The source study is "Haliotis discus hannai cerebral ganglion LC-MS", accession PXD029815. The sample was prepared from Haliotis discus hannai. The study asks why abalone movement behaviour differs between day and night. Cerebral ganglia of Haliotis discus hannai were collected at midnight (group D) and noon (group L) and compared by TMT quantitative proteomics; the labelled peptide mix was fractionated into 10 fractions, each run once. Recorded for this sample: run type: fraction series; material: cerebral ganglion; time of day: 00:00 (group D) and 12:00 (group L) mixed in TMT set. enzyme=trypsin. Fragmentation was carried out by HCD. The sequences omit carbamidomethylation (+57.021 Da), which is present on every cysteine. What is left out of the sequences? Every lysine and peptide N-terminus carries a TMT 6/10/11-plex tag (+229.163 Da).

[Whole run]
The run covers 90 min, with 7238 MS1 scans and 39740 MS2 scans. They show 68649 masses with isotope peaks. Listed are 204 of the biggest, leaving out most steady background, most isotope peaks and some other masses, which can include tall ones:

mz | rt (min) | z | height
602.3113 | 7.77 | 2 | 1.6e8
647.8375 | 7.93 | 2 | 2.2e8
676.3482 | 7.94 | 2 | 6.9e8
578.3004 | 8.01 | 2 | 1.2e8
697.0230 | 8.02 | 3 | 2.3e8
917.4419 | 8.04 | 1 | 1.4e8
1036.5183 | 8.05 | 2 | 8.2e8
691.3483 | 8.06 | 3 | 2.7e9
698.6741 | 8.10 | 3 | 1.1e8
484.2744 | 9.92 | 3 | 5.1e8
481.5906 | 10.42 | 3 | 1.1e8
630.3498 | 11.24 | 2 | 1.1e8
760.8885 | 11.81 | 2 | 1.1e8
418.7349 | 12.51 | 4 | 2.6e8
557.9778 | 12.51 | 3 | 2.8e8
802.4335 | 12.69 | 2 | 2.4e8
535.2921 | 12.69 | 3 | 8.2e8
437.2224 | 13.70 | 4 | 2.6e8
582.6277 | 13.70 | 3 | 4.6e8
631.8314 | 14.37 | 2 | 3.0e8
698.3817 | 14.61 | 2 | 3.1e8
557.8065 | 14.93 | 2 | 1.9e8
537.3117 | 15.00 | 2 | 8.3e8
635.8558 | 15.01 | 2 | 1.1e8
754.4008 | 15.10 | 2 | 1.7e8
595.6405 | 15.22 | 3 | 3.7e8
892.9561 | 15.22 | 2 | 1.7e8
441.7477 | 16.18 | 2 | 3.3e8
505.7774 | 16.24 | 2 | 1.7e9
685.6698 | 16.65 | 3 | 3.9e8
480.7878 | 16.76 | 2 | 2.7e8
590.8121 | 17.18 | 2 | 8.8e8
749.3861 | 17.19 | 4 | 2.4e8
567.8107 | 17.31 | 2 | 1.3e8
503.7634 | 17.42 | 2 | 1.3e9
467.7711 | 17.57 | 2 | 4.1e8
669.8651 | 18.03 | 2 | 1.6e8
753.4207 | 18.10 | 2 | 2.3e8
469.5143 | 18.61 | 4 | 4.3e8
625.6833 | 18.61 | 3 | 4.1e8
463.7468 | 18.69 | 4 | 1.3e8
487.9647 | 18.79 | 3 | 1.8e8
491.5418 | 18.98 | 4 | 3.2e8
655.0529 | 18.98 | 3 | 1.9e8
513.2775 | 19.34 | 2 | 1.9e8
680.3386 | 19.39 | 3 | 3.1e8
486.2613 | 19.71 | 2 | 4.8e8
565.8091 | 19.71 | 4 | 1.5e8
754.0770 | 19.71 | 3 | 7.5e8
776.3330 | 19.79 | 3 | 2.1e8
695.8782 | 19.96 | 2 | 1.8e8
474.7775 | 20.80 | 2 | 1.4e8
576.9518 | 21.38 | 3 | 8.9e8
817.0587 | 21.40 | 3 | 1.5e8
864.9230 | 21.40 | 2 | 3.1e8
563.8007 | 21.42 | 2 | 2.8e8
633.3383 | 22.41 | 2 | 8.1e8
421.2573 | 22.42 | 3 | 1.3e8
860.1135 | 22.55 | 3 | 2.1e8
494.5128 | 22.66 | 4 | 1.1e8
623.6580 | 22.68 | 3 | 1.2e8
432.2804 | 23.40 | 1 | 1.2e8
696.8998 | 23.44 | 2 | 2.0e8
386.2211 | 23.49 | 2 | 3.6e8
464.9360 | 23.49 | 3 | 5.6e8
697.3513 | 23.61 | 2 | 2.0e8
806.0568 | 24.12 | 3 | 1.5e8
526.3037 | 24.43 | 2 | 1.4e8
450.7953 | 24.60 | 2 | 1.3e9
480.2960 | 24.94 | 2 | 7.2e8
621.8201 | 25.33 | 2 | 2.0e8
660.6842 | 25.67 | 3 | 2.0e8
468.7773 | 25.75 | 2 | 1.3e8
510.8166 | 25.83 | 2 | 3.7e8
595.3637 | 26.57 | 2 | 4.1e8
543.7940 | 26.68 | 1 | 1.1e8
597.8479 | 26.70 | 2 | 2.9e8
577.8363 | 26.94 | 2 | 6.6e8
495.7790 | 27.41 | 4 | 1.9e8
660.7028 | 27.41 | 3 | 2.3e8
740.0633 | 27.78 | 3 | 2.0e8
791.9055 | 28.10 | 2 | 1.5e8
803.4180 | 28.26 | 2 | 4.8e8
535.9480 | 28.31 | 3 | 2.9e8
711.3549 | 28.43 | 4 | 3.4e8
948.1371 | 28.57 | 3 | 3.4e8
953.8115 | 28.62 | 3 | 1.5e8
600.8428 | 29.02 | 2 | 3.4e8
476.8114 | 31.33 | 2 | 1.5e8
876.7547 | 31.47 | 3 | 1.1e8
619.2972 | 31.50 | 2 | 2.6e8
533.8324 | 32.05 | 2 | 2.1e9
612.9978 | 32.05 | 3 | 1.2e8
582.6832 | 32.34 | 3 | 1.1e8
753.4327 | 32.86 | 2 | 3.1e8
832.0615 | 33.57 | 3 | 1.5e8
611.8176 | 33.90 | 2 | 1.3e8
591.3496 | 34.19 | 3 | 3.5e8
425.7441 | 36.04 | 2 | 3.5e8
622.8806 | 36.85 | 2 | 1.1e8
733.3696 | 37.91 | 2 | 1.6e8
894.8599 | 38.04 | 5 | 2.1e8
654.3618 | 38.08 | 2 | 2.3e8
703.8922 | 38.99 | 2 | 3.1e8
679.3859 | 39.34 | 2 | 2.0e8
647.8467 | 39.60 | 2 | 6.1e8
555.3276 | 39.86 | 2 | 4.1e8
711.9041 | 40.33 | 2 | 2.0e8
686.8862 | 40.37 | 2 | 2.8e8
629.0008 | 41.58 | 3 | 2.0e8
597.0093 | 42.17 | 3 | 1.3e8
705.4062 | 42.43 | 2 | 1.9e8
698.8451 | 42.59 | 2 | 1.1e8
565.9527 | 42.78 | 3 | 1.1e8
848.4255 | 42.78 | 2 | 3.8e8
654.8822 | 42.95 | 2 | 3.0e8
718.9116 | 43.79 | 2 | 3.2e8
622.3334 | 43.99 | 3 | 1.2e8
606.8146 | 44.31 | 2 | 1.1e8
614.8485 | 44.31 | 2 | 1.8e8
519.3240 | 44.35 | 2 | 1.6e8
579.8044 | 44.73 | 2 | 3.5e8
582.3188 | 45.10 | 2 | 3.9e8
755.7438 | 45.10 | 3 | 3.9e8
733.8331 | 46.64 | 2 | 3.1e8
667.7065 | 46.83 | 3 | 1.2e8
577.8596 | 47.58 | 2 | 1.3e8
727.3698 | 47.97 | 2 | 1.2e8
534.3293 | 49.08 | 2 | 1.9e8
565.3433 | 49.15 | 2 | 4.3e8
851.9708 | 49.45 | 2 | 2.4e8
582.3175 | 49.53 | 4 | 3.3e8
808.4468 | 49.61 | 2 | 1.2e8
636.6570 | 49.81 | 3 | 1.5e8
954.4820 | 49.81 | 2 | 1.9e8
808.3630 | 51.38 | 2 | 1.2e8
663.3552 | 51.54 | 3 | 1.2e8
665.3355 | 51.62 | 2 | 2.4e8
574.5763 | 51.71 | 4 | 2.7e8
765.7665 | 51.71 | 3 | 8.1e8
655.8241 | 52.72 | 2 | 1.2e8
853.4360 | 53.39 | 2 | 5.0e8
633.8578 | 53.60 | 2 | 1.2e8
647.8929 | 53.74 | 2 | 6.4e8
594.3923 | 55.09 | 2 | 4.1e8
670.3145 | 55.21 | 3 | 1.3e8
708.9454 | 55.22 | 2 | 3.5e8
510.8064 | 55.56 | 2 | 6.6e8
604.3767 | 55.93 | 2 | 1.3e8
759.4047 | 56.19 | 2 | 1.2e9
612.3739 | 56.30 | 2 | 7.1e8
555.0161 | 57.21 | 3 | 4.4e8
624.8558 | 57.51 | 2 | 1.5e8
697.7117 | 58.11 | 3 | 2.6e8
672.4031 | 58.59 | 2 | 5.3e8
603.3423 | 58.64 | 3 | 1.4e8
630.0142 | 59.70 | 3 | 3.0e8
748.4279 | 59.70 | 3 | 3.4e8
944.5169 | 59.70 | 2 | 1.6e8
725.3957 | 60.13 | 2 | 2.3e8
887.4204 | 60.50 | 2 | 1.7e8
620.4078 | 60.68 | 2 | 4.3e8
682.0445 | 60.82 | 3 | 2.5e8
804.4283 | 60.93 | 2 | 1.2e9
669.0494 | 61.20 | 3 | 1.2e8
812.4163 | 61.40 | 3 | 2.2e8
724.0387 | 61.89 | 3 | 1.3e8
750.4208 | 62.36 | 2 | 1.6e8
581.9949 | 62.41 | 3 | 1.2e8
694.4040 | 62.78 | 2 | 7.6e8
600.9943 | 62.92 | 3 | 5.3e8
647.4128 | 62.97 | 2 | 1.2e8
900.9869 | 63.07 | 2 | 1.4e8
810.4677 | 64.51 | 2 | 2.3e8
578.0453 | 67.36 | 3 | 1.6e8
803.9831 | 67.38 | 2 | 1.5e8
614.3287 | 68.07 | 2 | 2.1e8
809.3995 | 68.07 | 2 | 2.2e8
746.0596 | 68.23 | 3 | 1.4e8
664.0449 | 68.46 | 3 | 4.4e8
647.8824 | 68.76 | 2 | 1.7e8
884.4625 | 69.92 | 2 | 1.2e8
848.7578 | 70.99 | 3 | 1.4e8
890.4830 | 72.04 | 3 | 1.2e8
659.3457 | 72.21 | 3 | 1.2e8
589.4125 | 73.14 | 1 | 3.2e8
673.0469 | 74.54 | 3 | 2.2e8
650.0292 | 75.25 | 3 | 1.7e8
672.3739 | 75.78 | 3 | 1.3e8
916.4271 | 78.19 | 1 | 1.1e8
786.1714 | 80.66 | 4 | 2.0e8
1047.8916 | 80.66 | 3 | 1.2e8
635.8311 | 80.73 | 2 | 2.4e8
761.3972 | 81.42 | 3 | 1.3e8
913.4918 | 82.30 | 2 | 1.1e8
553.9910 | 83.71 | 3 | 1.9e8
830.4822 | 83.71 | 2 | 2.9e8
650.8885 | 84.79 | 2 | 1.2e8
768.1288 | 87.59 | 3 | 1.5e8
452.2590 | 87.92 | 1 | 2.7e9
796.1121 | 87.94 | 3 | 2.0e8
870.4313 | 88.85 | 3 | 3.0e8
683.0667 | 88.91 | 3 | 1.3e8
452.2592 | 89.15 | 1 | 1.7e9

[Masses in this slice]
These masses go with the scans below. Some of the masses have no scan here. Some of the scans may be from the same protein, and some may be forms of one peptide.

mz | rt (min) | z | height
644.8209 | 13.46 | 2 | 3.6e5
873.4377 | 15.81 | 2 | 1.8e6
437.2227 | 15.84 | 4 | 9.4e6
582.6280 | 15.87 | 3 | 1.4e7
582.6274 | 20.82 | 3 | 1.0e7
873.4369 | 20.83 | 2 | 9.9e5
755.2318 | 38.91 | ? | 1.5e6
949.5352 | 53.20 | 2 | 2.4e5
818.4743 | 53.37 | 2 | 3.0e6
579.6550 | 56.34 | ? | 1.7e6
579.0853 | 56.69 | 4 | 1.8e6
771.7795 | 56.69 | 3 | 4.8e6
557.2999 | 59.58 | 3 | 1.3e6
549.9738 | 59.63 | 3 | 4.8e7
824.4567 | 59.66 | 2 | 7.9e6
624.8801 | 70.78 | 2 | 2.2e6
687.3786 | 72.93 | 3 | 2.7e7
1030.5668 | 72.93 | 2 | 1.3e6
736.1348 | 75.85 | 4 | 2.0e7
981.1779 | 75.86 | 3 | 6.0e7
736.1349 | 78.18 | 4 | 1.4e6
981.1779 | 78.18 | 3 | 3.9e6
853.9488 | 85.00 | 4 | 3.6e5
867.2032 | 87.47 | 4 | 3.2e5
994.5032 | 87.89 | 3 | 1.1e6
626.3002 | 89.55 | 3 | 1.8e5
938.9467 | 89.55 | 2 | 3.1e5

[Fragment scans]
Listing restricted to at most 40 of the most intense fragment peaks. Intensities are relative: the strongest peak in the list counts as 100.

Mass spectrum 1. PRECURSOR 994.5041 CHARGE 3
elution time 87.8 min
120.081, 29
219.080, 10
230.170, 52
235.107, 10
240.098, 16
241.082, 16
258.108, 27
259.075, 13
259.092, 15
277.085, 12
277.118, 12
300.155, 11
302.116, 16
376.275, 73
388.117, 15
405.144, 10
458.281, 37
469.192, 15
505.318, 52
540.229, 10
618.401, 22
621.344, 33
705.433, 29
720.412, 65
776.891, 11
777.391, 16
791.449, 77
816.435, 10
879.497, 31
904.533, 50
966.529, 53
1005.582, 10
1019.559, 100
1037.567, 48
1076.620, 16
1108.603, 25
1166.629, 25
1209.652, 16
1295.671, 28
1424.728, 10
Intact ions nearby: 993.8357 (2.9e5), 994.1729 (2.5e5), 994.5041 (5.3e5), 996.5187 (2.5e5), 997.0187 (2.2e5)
Interpreted peaks: 376.275 y1 | 505.318 y2 | 618.401 y3 | 705.433 y4 | 879.497 y6 | 966.529 y7 | 1037.567 y8 | 1108.603 y9 | 1209.652 y10 | 458.281 b2 | 621.344 b3 | 720.412 b4 | 791.449 b5 | 904.533 b6 | 1019.559 b7 | 1166.629 b8 | 1295.671 b9 | 219.080 internal M[Oxidation]A | 240.098 internal EQ-H2O | 258.108 internal EQ | 259.075 internal EM[Oxidation]-H2O | 277.085 internal EM[Oxidation] | 277.118 internal FE | 300.155 internal ALD | 405.144 internal QEM[Oxidation] | 120.081 immonium F | 230.170 cleaved tag
Suggested sequence: LDYVALDFEQEM[Oxidation]ATAASSSSLEK picked at isotope +2 (0.98)
Source protein: Actin (Q6U1K1, Haliotis discus)

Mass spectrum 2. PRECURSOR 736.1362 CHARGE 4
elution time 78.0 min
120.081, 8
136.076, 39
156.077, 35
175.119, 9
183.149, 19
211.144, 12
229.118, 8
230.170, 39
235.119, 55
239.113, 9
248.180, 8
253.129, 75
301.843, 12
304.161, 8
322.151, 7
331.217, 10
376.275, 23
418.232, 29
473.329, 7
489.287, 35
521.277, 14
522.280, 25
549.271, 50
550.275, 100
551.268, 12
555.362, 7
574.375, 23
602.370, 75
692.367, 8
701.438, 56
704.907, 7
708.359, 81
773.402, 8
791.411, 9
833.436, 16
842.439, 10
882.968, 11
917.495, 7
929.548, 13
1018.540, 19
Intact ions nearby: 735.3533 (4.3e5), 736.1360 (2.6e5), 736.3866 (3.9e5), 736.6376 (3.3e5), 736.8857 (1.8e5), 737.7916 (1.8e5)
Interpreted peaks: 156.077 y1 | 253.129 y2 | 331.217 b1 | 489.287 b3 | 602.370 b4 | 701.438 b5 | 929.548 b7 | 842.439 b15^2+ | 235.119 y2-H2O | 833.436 b15-H2O^2+ | 882.968 b16-H2O^2+ | 574.375 a4 | 136.076 immonium Y | 230.170 cleaved tag
Suggested sequence: TTGIVLDSGDGVTHTVPIYEGYALPH (0.90)
Source protein: Actin (Q6U1K1, Haliotis discus)

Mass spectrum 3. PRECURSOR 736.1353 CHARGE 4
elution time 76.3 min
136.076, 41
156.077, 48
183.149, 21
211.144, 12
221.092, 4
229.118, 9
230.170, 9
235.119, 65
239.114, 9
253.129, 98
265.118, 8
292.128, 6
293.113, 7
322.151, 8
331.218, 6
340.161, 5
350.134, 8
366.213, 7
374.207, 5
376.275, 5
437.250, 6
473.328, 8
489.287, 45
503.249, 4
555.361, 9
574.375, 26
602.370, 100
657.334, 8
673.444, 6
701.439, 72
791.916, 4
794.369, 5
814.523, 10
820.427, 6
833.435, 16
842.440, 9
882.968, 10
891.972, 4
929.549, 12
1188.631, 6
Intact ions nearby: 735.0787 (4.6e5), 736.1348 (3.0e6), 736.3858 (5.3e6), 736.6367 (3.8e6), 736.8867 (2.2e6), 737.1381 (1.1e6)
Same precursor as scan 2, but 2 min earlier. Shared peaks include that scan's b1, b3, b4, b5, b7, b15^2+, y1 and y2.
Interpreted peaks: 156.077 y1 | 253.129 y2 | 366.213 y3 | 437.250 y4 | 657.334 y6 | 331.218 b1 | 489.287 b3 | 602.370 b4 | 701.439 b5 | 814.523 b6 | 929.549 b7 | 1188.631 b10 | 791.916 b14^2+ | 842.440 b15^2+ | 891.972 b16^2+ | 235.119 y2-H2O | 833.435 b15-H2O^2+ | 882.968 b16-H2O^2+ | 574.375 a4 | 673.444 a5 | 183.149 internal PI-CO | 211.144 internal PI | 221.092 internal GY | 229.118 internal LD | 239.114 internal TH | 265.118 internal YE-CO | 292.128 internal GYA | 293.113 internal YE | 322.151 internal THT-H2O | 340.161 internal THT | 350.134 internal YEG | 374.207 internal PIY | 503.249 internal PIYE | 136.076 immonium Y | 230.170 cleaved tag
Suggested sequence: TTGIVLDSGDGVTHTVPIYEGYALPH (0.99)
Source protein: Actin (Q6U1K1, Haliotis discus)

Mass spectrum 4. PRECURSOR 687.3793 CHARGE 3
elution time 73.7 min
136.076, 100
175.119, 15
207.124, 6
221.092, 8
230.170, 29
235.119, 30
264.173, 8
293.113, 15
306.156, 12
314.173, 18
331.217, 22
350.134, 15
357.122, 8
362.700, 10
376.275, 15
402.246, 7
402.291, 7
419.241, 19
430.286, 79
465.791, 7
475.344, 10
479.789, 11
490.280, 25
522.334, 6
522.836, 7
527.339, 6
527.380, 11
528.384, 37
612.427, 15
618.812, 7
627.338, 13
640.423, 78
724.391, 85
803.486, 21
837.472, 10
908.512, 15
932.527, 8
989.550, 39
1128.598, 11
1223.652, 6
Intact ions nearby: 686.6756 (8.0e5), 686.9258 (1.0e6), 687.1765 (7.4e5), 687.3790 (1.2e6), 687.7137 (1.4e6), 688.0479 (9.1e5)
Interpreted peaks: 175.119 y1 | 306.156 y2 | 419.241 y3 | 490.280 y4 | 627.338 y5 | 314.173 y5^2+ | 724.391 y6 | 362.700 y6^2+ | 837.472 y7 | 908.512 y8 | 1128.598 y10 | 331.217 b1 | 430.286 b2 | 527.339 b3 | 640.423 b4 | 803.486 b5 | 932.527 b6 | 989.550 b7 | 1223.652 b9 | 402.291 a2 | 612.427 a4 | 207.124 internal PH-CO | 221.092 internal GY | 235.119 internal PH | 293.113 internal YE | 350.134 internal YEG | 136.076 immonium Y | 230.170 cleaved tag
Suggested sequence: TVPIYEGYALPHAIMR (0.99)
Source protein: Actin (Q6U1K1, Haliotis discus)

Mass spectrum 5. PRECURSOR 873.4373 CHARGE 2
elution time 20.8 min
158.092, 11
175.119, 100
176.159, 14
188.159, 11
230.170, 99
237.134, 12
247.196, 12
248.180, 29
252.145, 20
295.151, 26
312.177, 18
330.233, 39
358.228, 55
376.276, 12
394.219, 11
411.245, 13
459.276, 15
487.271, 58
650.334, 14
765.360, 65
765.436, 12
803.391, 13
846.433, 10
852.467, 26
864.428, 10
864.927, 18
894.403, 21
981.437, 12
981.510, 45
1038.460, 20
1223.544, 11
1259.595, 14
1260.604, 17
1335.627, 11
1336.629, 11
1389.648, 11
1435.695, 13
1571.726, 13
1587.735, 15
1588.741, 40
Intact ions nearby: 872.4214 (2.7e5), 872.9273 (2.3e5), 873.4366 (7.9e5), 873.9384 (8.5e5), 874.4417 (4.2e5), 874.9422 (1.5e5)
Interpreted peaks: 175.119 y1 | 312.177 y2 | 411.245 y3 | 765.436 y7 | 852.467 y8 | 981.510 y9 | 1259.595 y11 | 358.228 b1 | 487.271 b2 | 650.334 b3 | 765.360 b4 | 894.403 b5 | 981.437 b6 | 1038.460 b7 | 1335.627 b10 | 158.092 y1-NH3 | 295.151 y2-NH3 | 394.219 y3-NH3 | 330.233 a1 | 459.276 a2 | 864.428 parent-H2O^2+ | 864.927 parent-NH3^2+ | 237.134 internal VH | 230.170 cleaved tag | 1260.604 y11 isotope | 1336.629 b10 isotope
Suggested sequence: QEYDESGPSIVHR (0.99)
Source protein: Actin (Q6U1K1, Haliotis discus)

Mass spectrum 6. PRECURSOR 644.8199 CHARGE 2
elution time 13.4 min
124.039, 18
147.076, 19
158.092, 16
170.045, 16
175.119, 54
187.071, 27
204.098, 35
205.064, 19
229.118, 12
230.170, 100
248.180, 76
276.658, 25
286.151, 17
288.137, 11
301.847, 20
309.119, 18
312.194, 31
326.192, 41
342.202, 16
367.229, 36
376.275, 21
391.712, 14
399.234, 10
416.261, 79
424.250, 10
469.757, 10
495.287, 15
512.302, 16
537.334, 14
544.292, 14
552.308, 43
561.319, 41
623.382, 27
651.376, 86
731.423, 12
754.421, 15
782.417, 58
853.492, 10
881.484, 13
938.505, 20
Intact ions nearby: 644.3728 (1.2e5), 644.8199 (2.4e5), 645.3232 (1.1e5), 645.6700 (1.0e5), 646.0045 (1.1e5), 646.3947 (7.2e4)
Interpreted peaks: 147.076 y1 | 204.098 y2 | 367.229 b1 | 495.287 b2 | 552.308 b3 | 651.376 b4 | 782.417 b5 | 391.712 b5^2+ | 881.484 b6 | 938.505 b7 | 469.757 b7^2+ | 187.071 y2-NH3 | 623.382 a4 | 754.421 a5 | 853.492 a6 | 288.137 internal GVM | 230.170 cleaved tag
Suggested sequence: HQGVMVGM[Oxidation]GQ (0.99)
Source protein: Actin (Q6U1K1, Haliotis discus)

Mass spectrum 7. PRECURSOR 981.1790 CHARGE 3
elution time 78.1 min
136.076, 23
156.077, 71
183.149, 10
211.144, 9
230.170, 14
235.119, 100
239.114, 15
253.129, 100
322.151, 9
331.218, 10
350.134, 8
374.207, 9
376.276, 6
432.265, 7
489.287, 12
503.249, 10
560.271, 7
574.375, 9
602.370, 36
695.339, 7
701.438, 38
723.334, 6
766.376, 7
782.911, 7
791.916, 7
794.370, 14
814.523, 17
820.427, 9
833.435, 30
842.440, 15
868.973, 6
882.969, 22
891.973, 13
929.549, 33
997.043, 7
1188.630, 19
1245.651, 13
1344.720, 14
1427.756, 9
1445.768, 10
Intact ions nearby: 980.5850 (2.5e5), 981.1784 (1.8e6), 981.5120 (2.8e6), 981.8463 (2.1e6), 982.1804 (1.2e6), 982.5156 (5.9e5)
The same neutral mass as scan 2, at another charge and at about the same time. Shared peaks include that scan's b1, b3, b4, b5, b7, b15^2+, y1 and y2.
Interpreted peaks: 156.077 y1 | 253.129 y2 | 331.218 b1 | 432.265 b2 | 489.287 b3 | 602.370 b4 | 701.438 b5 | 814.523 b6 | 929.549 b7 | 1188.630 b10 | 1245.651 b11 | 1344.720 b12 | 1445.768 b13 | 791.916 b14^2+ | 842.440 b15^2+ | 891.973 b16^2+ | 997.043 b18^2+ | 235.119 y2-H2O | 1427.756 b13-H2O | 782.911 b14-H2O^2+ | 833.435 b15-H2O^2+ | 882.969 b16-H2O^2+ | 574.375 a4 | 183.149 internal PI-CO | 211.144 internal PI | 239.114 internal TH | 350.134 internal YEG | 374.207 internal PIY | 503.249 internal PIYE | 560.271 internal PIYEG | 723.334 internal PIYEGY | 136.076 immonium Y | 230.170 cleaved tag
Suggested sequence: TTGIVLDSGDGVTHTVPIYEGYALPH (0.99)
Source protein: Actin (Q6U1K1, Haliotis discus)

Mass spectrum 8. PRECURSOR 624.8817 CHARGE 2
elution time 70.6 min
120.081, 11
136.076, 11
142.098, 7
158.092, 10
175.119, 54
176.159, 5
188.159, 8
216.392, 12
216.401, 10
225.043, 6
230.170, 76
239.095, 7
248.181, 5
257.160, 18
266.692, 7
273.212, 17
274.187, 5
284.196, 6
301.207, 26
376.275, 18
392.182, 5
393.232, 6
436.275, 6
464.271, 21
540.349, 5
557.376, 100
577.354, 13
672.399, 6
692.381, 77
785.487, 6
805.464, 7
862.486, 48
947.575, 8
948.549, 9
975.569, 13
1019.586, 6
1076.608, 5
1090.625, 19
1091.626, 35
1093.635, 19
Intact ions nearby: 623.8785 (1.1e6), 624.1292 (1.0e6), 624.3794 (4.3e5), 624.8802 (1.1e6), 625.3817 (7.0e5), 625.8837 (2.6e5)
Interpreted peaks: 175.119 y1 | 274.187 y2 | 557.376 y5 | 672.399 y6 | 785.487 y7 | 948.549 y8 | 301.207 b1 | 464.271 b2 | 577.354 b3 | 692.381 b4 | 805.464 b5 | 862.486 b6 | 975.569 b7 | 158.092 y1-NH3 | 257.160 y2-NH3 | 540.349 y5-NH3 | 273.212 a1 | 436.275 a2 | 947.575 a7 | 284.196 internal IGL | 392.182 internal YLD | 136.076 immonium Y | 230.170 cleaved tag
Suggested sequence: AYLDIGLVR (0.99)
Source protein: Ribosomal protein L5 (RPL5, R9QMV8, Haliotis discus)

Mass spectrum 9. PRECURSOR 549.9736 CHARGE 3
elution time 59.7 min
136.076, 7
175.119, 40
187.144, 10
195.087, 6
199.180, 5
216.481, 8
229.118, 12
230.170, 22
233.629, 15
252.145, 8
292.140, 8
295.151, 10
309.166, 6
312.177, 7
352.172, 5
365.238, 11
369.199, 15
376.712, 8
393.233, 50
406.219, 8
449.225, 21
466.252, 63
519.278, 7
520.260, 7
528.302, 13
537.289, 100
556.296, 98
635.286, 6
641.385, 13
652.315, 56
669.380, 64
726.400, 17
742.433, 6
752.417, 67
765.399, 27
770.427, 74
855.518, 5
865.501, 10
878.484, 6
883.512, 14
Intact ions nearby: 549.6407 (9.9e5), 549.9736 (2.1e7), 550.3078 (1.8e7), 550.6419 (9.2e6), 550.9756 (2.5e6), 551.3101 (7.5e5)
Interpreted peaks: 175.119 y1 | 312.177 y2 | 369.199 y3 | 466.252 y4 | 233.629 y4^2+ | 537.289 y5 | 652.315 y6 | 765.399 y7 | 878.484 y8 | 393.233 b1 | 556.296 b2 | 669.380 b3 | 770.427 b4 | 883.512 b5 | 295.151 y2-NH3 | 352.172 y3-NH3 | 449.225 y4-NH3 | 520.260 y5-NH3 | 635.286 y6-NH3 | 752.417 b4-H2O | 865.501 b5-H2O | 365.238 a1 | 528.302 a2 | 641.385 a3 | 742.433 a4 | 855.518 a5 | 195.087 internal GH | 229.118 internal ID | 292.140 internal PGH | 136.076 immonium Y | 230.170 cleaved tag
Suggested sequence: YYITIIDAPGHR (0.99)
Source protein: Elongation factor 1-alpha (EF1A, R9QMW9, Haliotis discus)

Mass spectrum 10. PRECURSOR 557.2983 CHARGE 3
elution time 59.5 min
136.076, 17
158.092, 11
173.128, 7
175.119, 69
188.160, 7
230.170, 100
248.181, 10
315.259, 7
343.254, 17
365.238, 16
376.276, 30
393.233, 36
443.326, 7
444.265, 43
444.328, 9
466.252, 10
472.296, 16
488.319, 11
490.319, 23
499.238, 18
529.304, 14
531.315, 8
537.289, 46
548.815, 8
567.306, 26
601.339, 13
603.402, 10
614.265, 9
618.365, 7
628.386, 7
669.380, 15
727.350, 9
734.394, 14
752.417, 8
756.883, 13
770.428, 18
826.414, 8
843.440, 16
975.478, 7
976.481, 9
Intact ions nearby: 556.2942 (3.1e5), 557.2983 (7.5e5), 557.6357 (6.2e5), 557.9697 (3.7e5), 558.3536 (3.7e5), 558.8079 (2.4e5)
Against scan 9, the neutral mass is about 21.97 Da heavier. Recurring here: that scan's b1, b3, b4, y1, y4 and y5.
Interpreted peaks: 175.119 y1 | 466.252 y4 | 537.289 y5 | 393.233 b1 | 669.380 b3 | 770.428 b4 | 158.092 y1-NH3 | 752.417 b4-H2O | 365.238 a1 | 136.076 immonium Y | 230.170 cleaved tag
Suggested sequence: YYITIIDAPGHR + a sodium ion in place of a proton (+21.982 Da) (site open) (0.90)
Source protein: Elongation factor 1-alpha (EF1A, R9QMW9, Haliotis discus)

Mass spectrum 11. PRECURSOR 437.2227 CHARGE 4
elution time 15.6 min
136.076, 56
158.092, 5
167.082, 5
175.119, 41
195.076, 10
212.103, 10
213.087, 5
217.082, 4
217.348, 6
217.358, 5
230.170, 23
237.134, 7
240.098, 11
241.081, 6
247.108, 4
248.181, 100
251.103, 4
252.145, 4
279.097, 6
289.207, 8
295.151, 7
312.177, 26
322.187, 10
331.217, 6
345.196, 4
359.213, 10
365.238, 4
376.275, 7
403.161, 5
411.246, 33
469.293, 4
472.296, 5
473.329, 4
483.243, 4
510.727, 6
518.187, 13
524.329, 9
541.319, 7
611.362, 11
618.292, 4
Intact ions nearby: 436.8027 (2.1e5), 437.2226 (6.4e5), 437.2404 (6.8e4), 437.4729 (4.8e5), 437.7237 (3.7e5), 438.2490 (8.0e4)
Same neutral mass as scan 5, at another charge, but 5 min earlier. The peaks in common include that scan's y1, y2 and y3.
Interpreted peaks: 175.119 y1 | 312.177 y2 | 411.246 y3 | 524.329 y4 | 611.362 y5 | 158.092 y1-NH3 | 295.151 y2-NH3 | 136.076 immonium Y | 230.170 cleaved tag
Suggested sequence: QEYDESGPSIVHR (0.90)
Source protein: Actin (Q6U1K1, Haliotis discus)

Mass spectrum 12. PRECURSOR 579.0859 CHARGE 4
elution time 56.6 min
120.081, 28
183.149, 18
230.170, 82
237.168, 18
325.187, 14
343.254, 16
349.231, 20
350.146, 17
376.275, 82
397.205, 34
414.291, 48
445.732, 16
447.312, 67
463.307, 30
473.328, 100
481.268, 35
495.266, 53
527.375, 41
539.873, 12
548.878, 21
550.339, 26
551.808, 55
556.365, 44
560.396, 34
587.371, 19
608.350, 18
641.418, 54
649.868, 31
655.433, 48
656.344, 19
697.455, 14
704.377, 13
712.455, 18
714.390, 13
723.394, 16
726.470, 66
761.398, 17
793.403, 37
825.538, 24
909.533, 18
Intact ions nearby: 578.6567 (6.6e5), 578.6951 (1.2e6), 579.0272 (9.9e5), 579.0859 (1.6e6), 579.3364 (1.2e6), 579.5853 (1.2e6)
Interpreted peaks: 376.275 y1 | 473.328 y2 | 237.168 y2^2+ | 587.371 y3 | 656.344 b4 | 793.403 b5 | 397.205 b5^2+ | 445.732 b6^2+ | 495.266 b7^2+ | 551.808 b8^2+ | 608.350 b9^2+ | 723.394 b11^2+ | 649.868 b10-H2O^2+ | 714.390 b11-H2O^2+ | 325.187 internal PLN | 230.170 cleaved tag
Suggested sequence: APEEHPVLLTEAPLNPK (0.99)
Source protein: Actin (Q6U1K1, Haliotis discus)

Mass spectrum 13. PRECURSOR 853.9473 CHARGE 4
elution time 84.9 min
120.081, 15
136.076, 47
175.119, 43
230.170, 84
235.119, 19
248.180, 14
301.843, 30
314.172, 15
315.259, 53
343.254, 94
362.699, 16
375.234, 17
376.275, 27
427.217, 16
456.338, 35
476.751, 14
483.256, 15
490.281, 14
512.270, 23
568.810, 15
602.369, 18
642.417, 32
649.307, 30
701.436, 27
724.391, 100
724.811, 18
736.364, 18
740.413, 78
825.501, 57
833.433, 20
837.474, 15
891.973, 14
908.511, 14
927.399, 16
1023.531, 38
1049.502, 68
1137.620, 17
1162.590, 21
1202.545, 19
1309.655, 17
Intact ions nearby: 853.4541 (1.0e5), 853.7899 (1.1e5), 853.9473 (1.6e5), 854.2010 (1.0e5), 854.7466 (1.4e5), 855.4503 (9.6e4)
Relative to scan 7, the neutral mass is about 471.24 Da heavier. The peaks in common include that scan's b4, b5 and b16^2+. Shifted by that mass: that scan's y2 to 724.391 (y6 here).
Interpreted peaks: 175.119 y1 | 490.281 y4 | 314.172 y5^2+ | 724.391 y6 | 362.699 y6^2+ | 837.474 y7 | 908.511 y8 | 602.369 b4 | 701.436 b5 | 891.973 b16^2+ | 833.433 b15-H2O^2+ | 1162.590 b21-H2O^2+ | 136.076 immonium Y | 230.170 cleaved tag
Suggested sequence: TTGIVLDSGDGVTHTVPIYEGYALPHAIMR (0.90)
Source protein: Actin (Q6U1K1, Haliotis discus)

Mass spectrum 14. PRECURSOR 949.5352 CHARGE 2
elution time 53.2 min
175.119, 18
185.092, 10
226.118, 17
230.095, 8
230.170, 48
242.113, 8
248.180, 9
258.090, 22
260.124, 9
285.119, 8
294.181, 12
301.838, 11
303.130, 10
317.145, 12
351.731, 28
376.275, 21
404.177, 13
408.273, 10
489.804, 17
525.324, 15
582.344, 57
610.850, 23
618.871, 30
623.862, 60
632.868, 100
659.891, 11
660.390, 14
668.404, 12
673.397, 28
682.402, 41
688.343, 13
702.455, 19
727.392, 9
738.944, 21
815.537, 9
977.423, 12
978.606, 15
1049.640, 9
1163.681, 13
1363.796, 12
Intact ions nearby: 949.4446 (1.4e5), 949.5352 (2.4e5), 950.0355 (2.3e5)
Interpreted peaks: 702.455 b2 | 815.537 b3 | 978.606 b4 | 1049.640 b5 | 1163.681 b6 | 632.868 b7^2+ | 1363.796 b8 | 682.402 b8^2+ | 738.944 b9^2+ | 260.124 y3-H2O | 317.145 y4-H2O | 404.177 y5-H2O | 623.862 b7-H2O^2+ | 673.397 b8-H2O^2+ | 303.130 internal SGGT | 230.170 cleaved tag
Suggested sequence: KDLYANTVLSGGTT (0.99)
Source protein: Actin (Q6U1K1, Haliotis discus)

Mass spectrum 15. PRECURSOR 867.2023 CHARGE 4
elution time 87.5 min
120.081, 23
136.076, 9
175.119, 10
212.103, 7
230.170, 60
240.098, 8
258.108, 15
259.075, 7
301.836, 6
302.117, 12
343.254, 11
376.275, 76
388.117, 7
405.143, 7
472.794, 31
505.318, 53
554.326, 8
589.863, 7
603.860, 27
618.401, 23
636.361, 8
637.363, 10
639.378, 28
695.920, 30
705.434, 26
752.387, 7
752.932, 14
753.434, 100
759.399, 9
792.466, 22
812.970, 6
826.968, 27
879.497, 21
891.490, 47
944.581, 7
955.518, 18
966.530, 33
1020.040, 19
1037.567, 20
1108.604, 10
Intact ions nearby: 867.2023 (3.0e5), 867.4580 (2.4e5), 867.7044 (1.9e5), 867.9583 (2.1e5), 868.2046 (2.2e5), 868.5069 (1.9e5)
Interpreted peaks: 376.275 y1 | 505.318 y2 | 618.401 y3 | 705.434 y4 | 792.466 y5 | 879.497 y6 | 966.530 y7 | 1037.567 y8 | 1108.604 y9 | 944.581 b4 | 472.794 b4^2+ | 554.326 b5^2+ | 603.860 b6^2+ | 639.378 b7^2+ | 695.920 b8^2+ | 753.434 b9^2+ | 826.968 b10^2+ | 891.490 b11^2+ | 955.518 b12^2+ | 1020.040 b13^2+ | 240.098 internal EQ-H2O | 258.108 internal EQ | 405.143 internal QEM[Oxidation] | 120.081 immonium F | 136.076 immonium Y | 230.170 cleaved tag
Suggested sequence: EKLDYVALDFEQEM[Oxidation]ATAASSSSLEK (0.99)
Source protein: Actin (Q6U1K1, Haliotis discus)

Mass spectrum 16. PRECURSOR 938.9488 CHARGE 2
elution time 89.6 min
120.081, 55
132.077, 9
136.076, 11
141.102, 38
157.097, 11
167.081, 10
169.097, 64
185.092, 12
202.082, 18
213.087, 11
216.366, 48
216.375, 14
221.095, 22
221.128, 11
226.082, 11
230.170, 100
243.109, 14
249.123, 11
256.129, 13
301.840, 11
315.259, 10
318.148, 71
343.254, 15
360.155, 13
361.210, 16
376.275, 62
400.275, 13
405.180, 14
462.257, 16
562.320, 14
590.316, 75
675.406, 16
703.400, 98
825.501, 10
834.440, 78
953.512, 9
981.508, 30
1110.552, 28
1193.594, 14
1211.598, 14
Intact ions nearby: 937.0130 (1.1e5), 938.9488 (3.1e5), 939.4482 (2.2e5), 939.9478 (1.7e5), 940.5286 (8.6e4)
Interpreted peaks: 221.095 y2 | 318.148 y3 | 405.180 y4 | 361.210 b1 | 462.257 b2 | 590.316 b3 | 703.400 b4 | 834.440 b5 | 981.508 b6 | 1110.552 b7 | 1211.598 b8 | 1193.594 b8-H2O | 562.320 a3 | 675.406 a4 | 953.512 a6 | 141.102 internal PA-CO | 157.097 internal SP-CO | 167.081 internal SP-H2O | 169.097 internal PA | 185.092 internal SP | 202.082 internal NS | 221.128 internal TF-CO | 249.123 internal TF | 256.129 internal SPA | 120.081 immonium F | 230.170 cleaved tag
Suggested sequence: MTQIMFETFNSPAM (0.99)
Source protein: Actin (Q6U1K1, Haliotis discus)

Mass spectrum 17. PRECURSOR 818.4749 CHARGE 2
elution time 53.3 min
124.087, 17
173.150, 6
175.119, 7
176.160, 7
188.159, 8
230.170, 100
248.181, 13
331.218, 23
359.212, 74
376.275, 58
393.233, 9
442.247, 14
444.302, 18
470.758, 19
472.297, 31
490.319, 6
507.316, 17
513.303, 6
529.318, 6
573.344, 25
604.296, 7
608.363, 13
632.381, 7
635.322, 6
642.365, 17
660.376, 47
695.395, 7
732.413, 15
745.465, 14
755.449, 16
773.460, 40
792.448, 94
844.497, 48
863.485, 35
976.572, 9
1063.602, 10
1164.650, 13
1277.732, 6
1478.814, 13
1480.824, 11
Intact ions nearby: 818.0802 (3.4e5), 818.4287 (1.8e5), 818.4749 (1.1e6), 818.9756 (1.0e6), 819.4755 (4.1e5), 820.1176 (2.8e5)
Interpreted peaks: nothing assigned
Suggested sequence: unknown

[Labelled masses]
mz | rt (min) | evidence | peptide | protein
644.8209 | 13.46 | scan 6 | HQGVMVGM[Oxidation]GQ | Actin (Q6U1K1)
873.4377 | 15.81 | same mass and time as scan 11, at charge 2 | QEYDESGPSIVHR | Actin (Q6U1K1)
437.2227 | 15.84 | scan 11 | QEYDESGPSIVHR | Actin (Q6U1K1)
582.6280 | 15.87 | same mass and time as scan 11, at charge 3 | QEYDESGPSIVHR | Actin (Q6U1K1)
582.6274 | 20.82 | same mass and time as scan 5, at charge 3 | QEYDESGPSIVHR | Actin (Q6U1K1)
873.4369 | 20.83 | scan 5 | QEYDESGPSIVHR | Actin (Q6U1K1)
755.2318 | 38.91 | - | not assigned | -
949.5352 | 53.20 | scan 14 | KDLYANTVLSGGTT | Actin (Q6U1K1)
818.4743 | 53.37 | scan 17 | not assigned | -
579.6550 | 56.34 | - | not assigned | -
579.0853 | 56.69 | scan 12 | APEEHPVLLTEAPLNPK | Actin (Q6U1K1)
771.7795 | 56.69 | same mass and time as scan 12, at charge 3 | APEEHPVLLTEAPLNPK | Actin (Q6U1K1)
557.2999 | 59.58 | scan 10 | YYITIIDAPGHR with a sodium ion in place of a proton (+21.982 Da); the site is not settled | EF1A
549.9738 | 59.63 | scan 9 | YYITIIDAPGHR | EF1A
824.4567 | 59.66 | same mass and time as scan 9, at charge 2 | YYITIIDAPGHR | EF1A
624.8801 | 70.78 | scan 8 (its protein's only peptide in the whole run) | AYLDIGLVR | RPL5 (rests on one peptide)
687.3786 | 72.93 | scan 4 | TVPIYEGYALPHAIMR | Actin (Q6U1K1)
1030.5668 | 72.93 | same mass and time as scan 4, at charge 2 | TVPIYEGYALPHAIMR | Actin (Q6U1K1)
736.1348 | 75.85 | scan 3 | TTGIVLDSGDGVTHTVPIYEGYALPH | Actin (Q6U1K1)
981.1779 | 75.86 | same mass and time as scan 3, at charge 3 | TTGIVLDSGDGVTHTVPIYEGYALPH | Actin (Q6U1K1)
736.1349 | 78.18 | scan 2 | TTGIVLDSGDGVTHTVPIYEGYALPH | Actin (Q6U1K1)
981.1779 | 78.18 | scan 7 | TTGIVLDSGDGVTHTVPIYEGYALPH | Actin (Q6U1K1)
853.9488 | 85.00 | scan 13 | TTGIVLDSGDGVTHTVPIYEGYALPHAIMR | Actin (Q6U1K1)
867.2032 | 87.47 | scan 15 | EKLDYVALDFEQEM[Oxidation]ATAASSSSLEK | Actin (Q6U1K1)
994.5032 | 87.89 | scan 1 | LDYVALDFEQEM[Oxidation]ATAASSSSLEK picked at isotope +2 | Actin (Q6U1K1)
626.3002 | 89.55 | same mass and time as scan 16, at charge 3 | MTQIMFETFNSPAM | Actin (Q6U1K1)
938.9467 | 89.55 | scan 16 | MTQIMFETFNSPAM | Actin (Q6U1K1)

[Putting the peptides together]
- Scans 1, 2, 3, 4, 5, 6, 7, 11, 12, 13, 14, 15 and 16: 10 peptides of Actin (Q6U1K1, Haliotis discus). These scans cover residues 41-50, 98-114, 120-133, 149-178, 215-239, 292-305 and 361-373 of its 376 residues.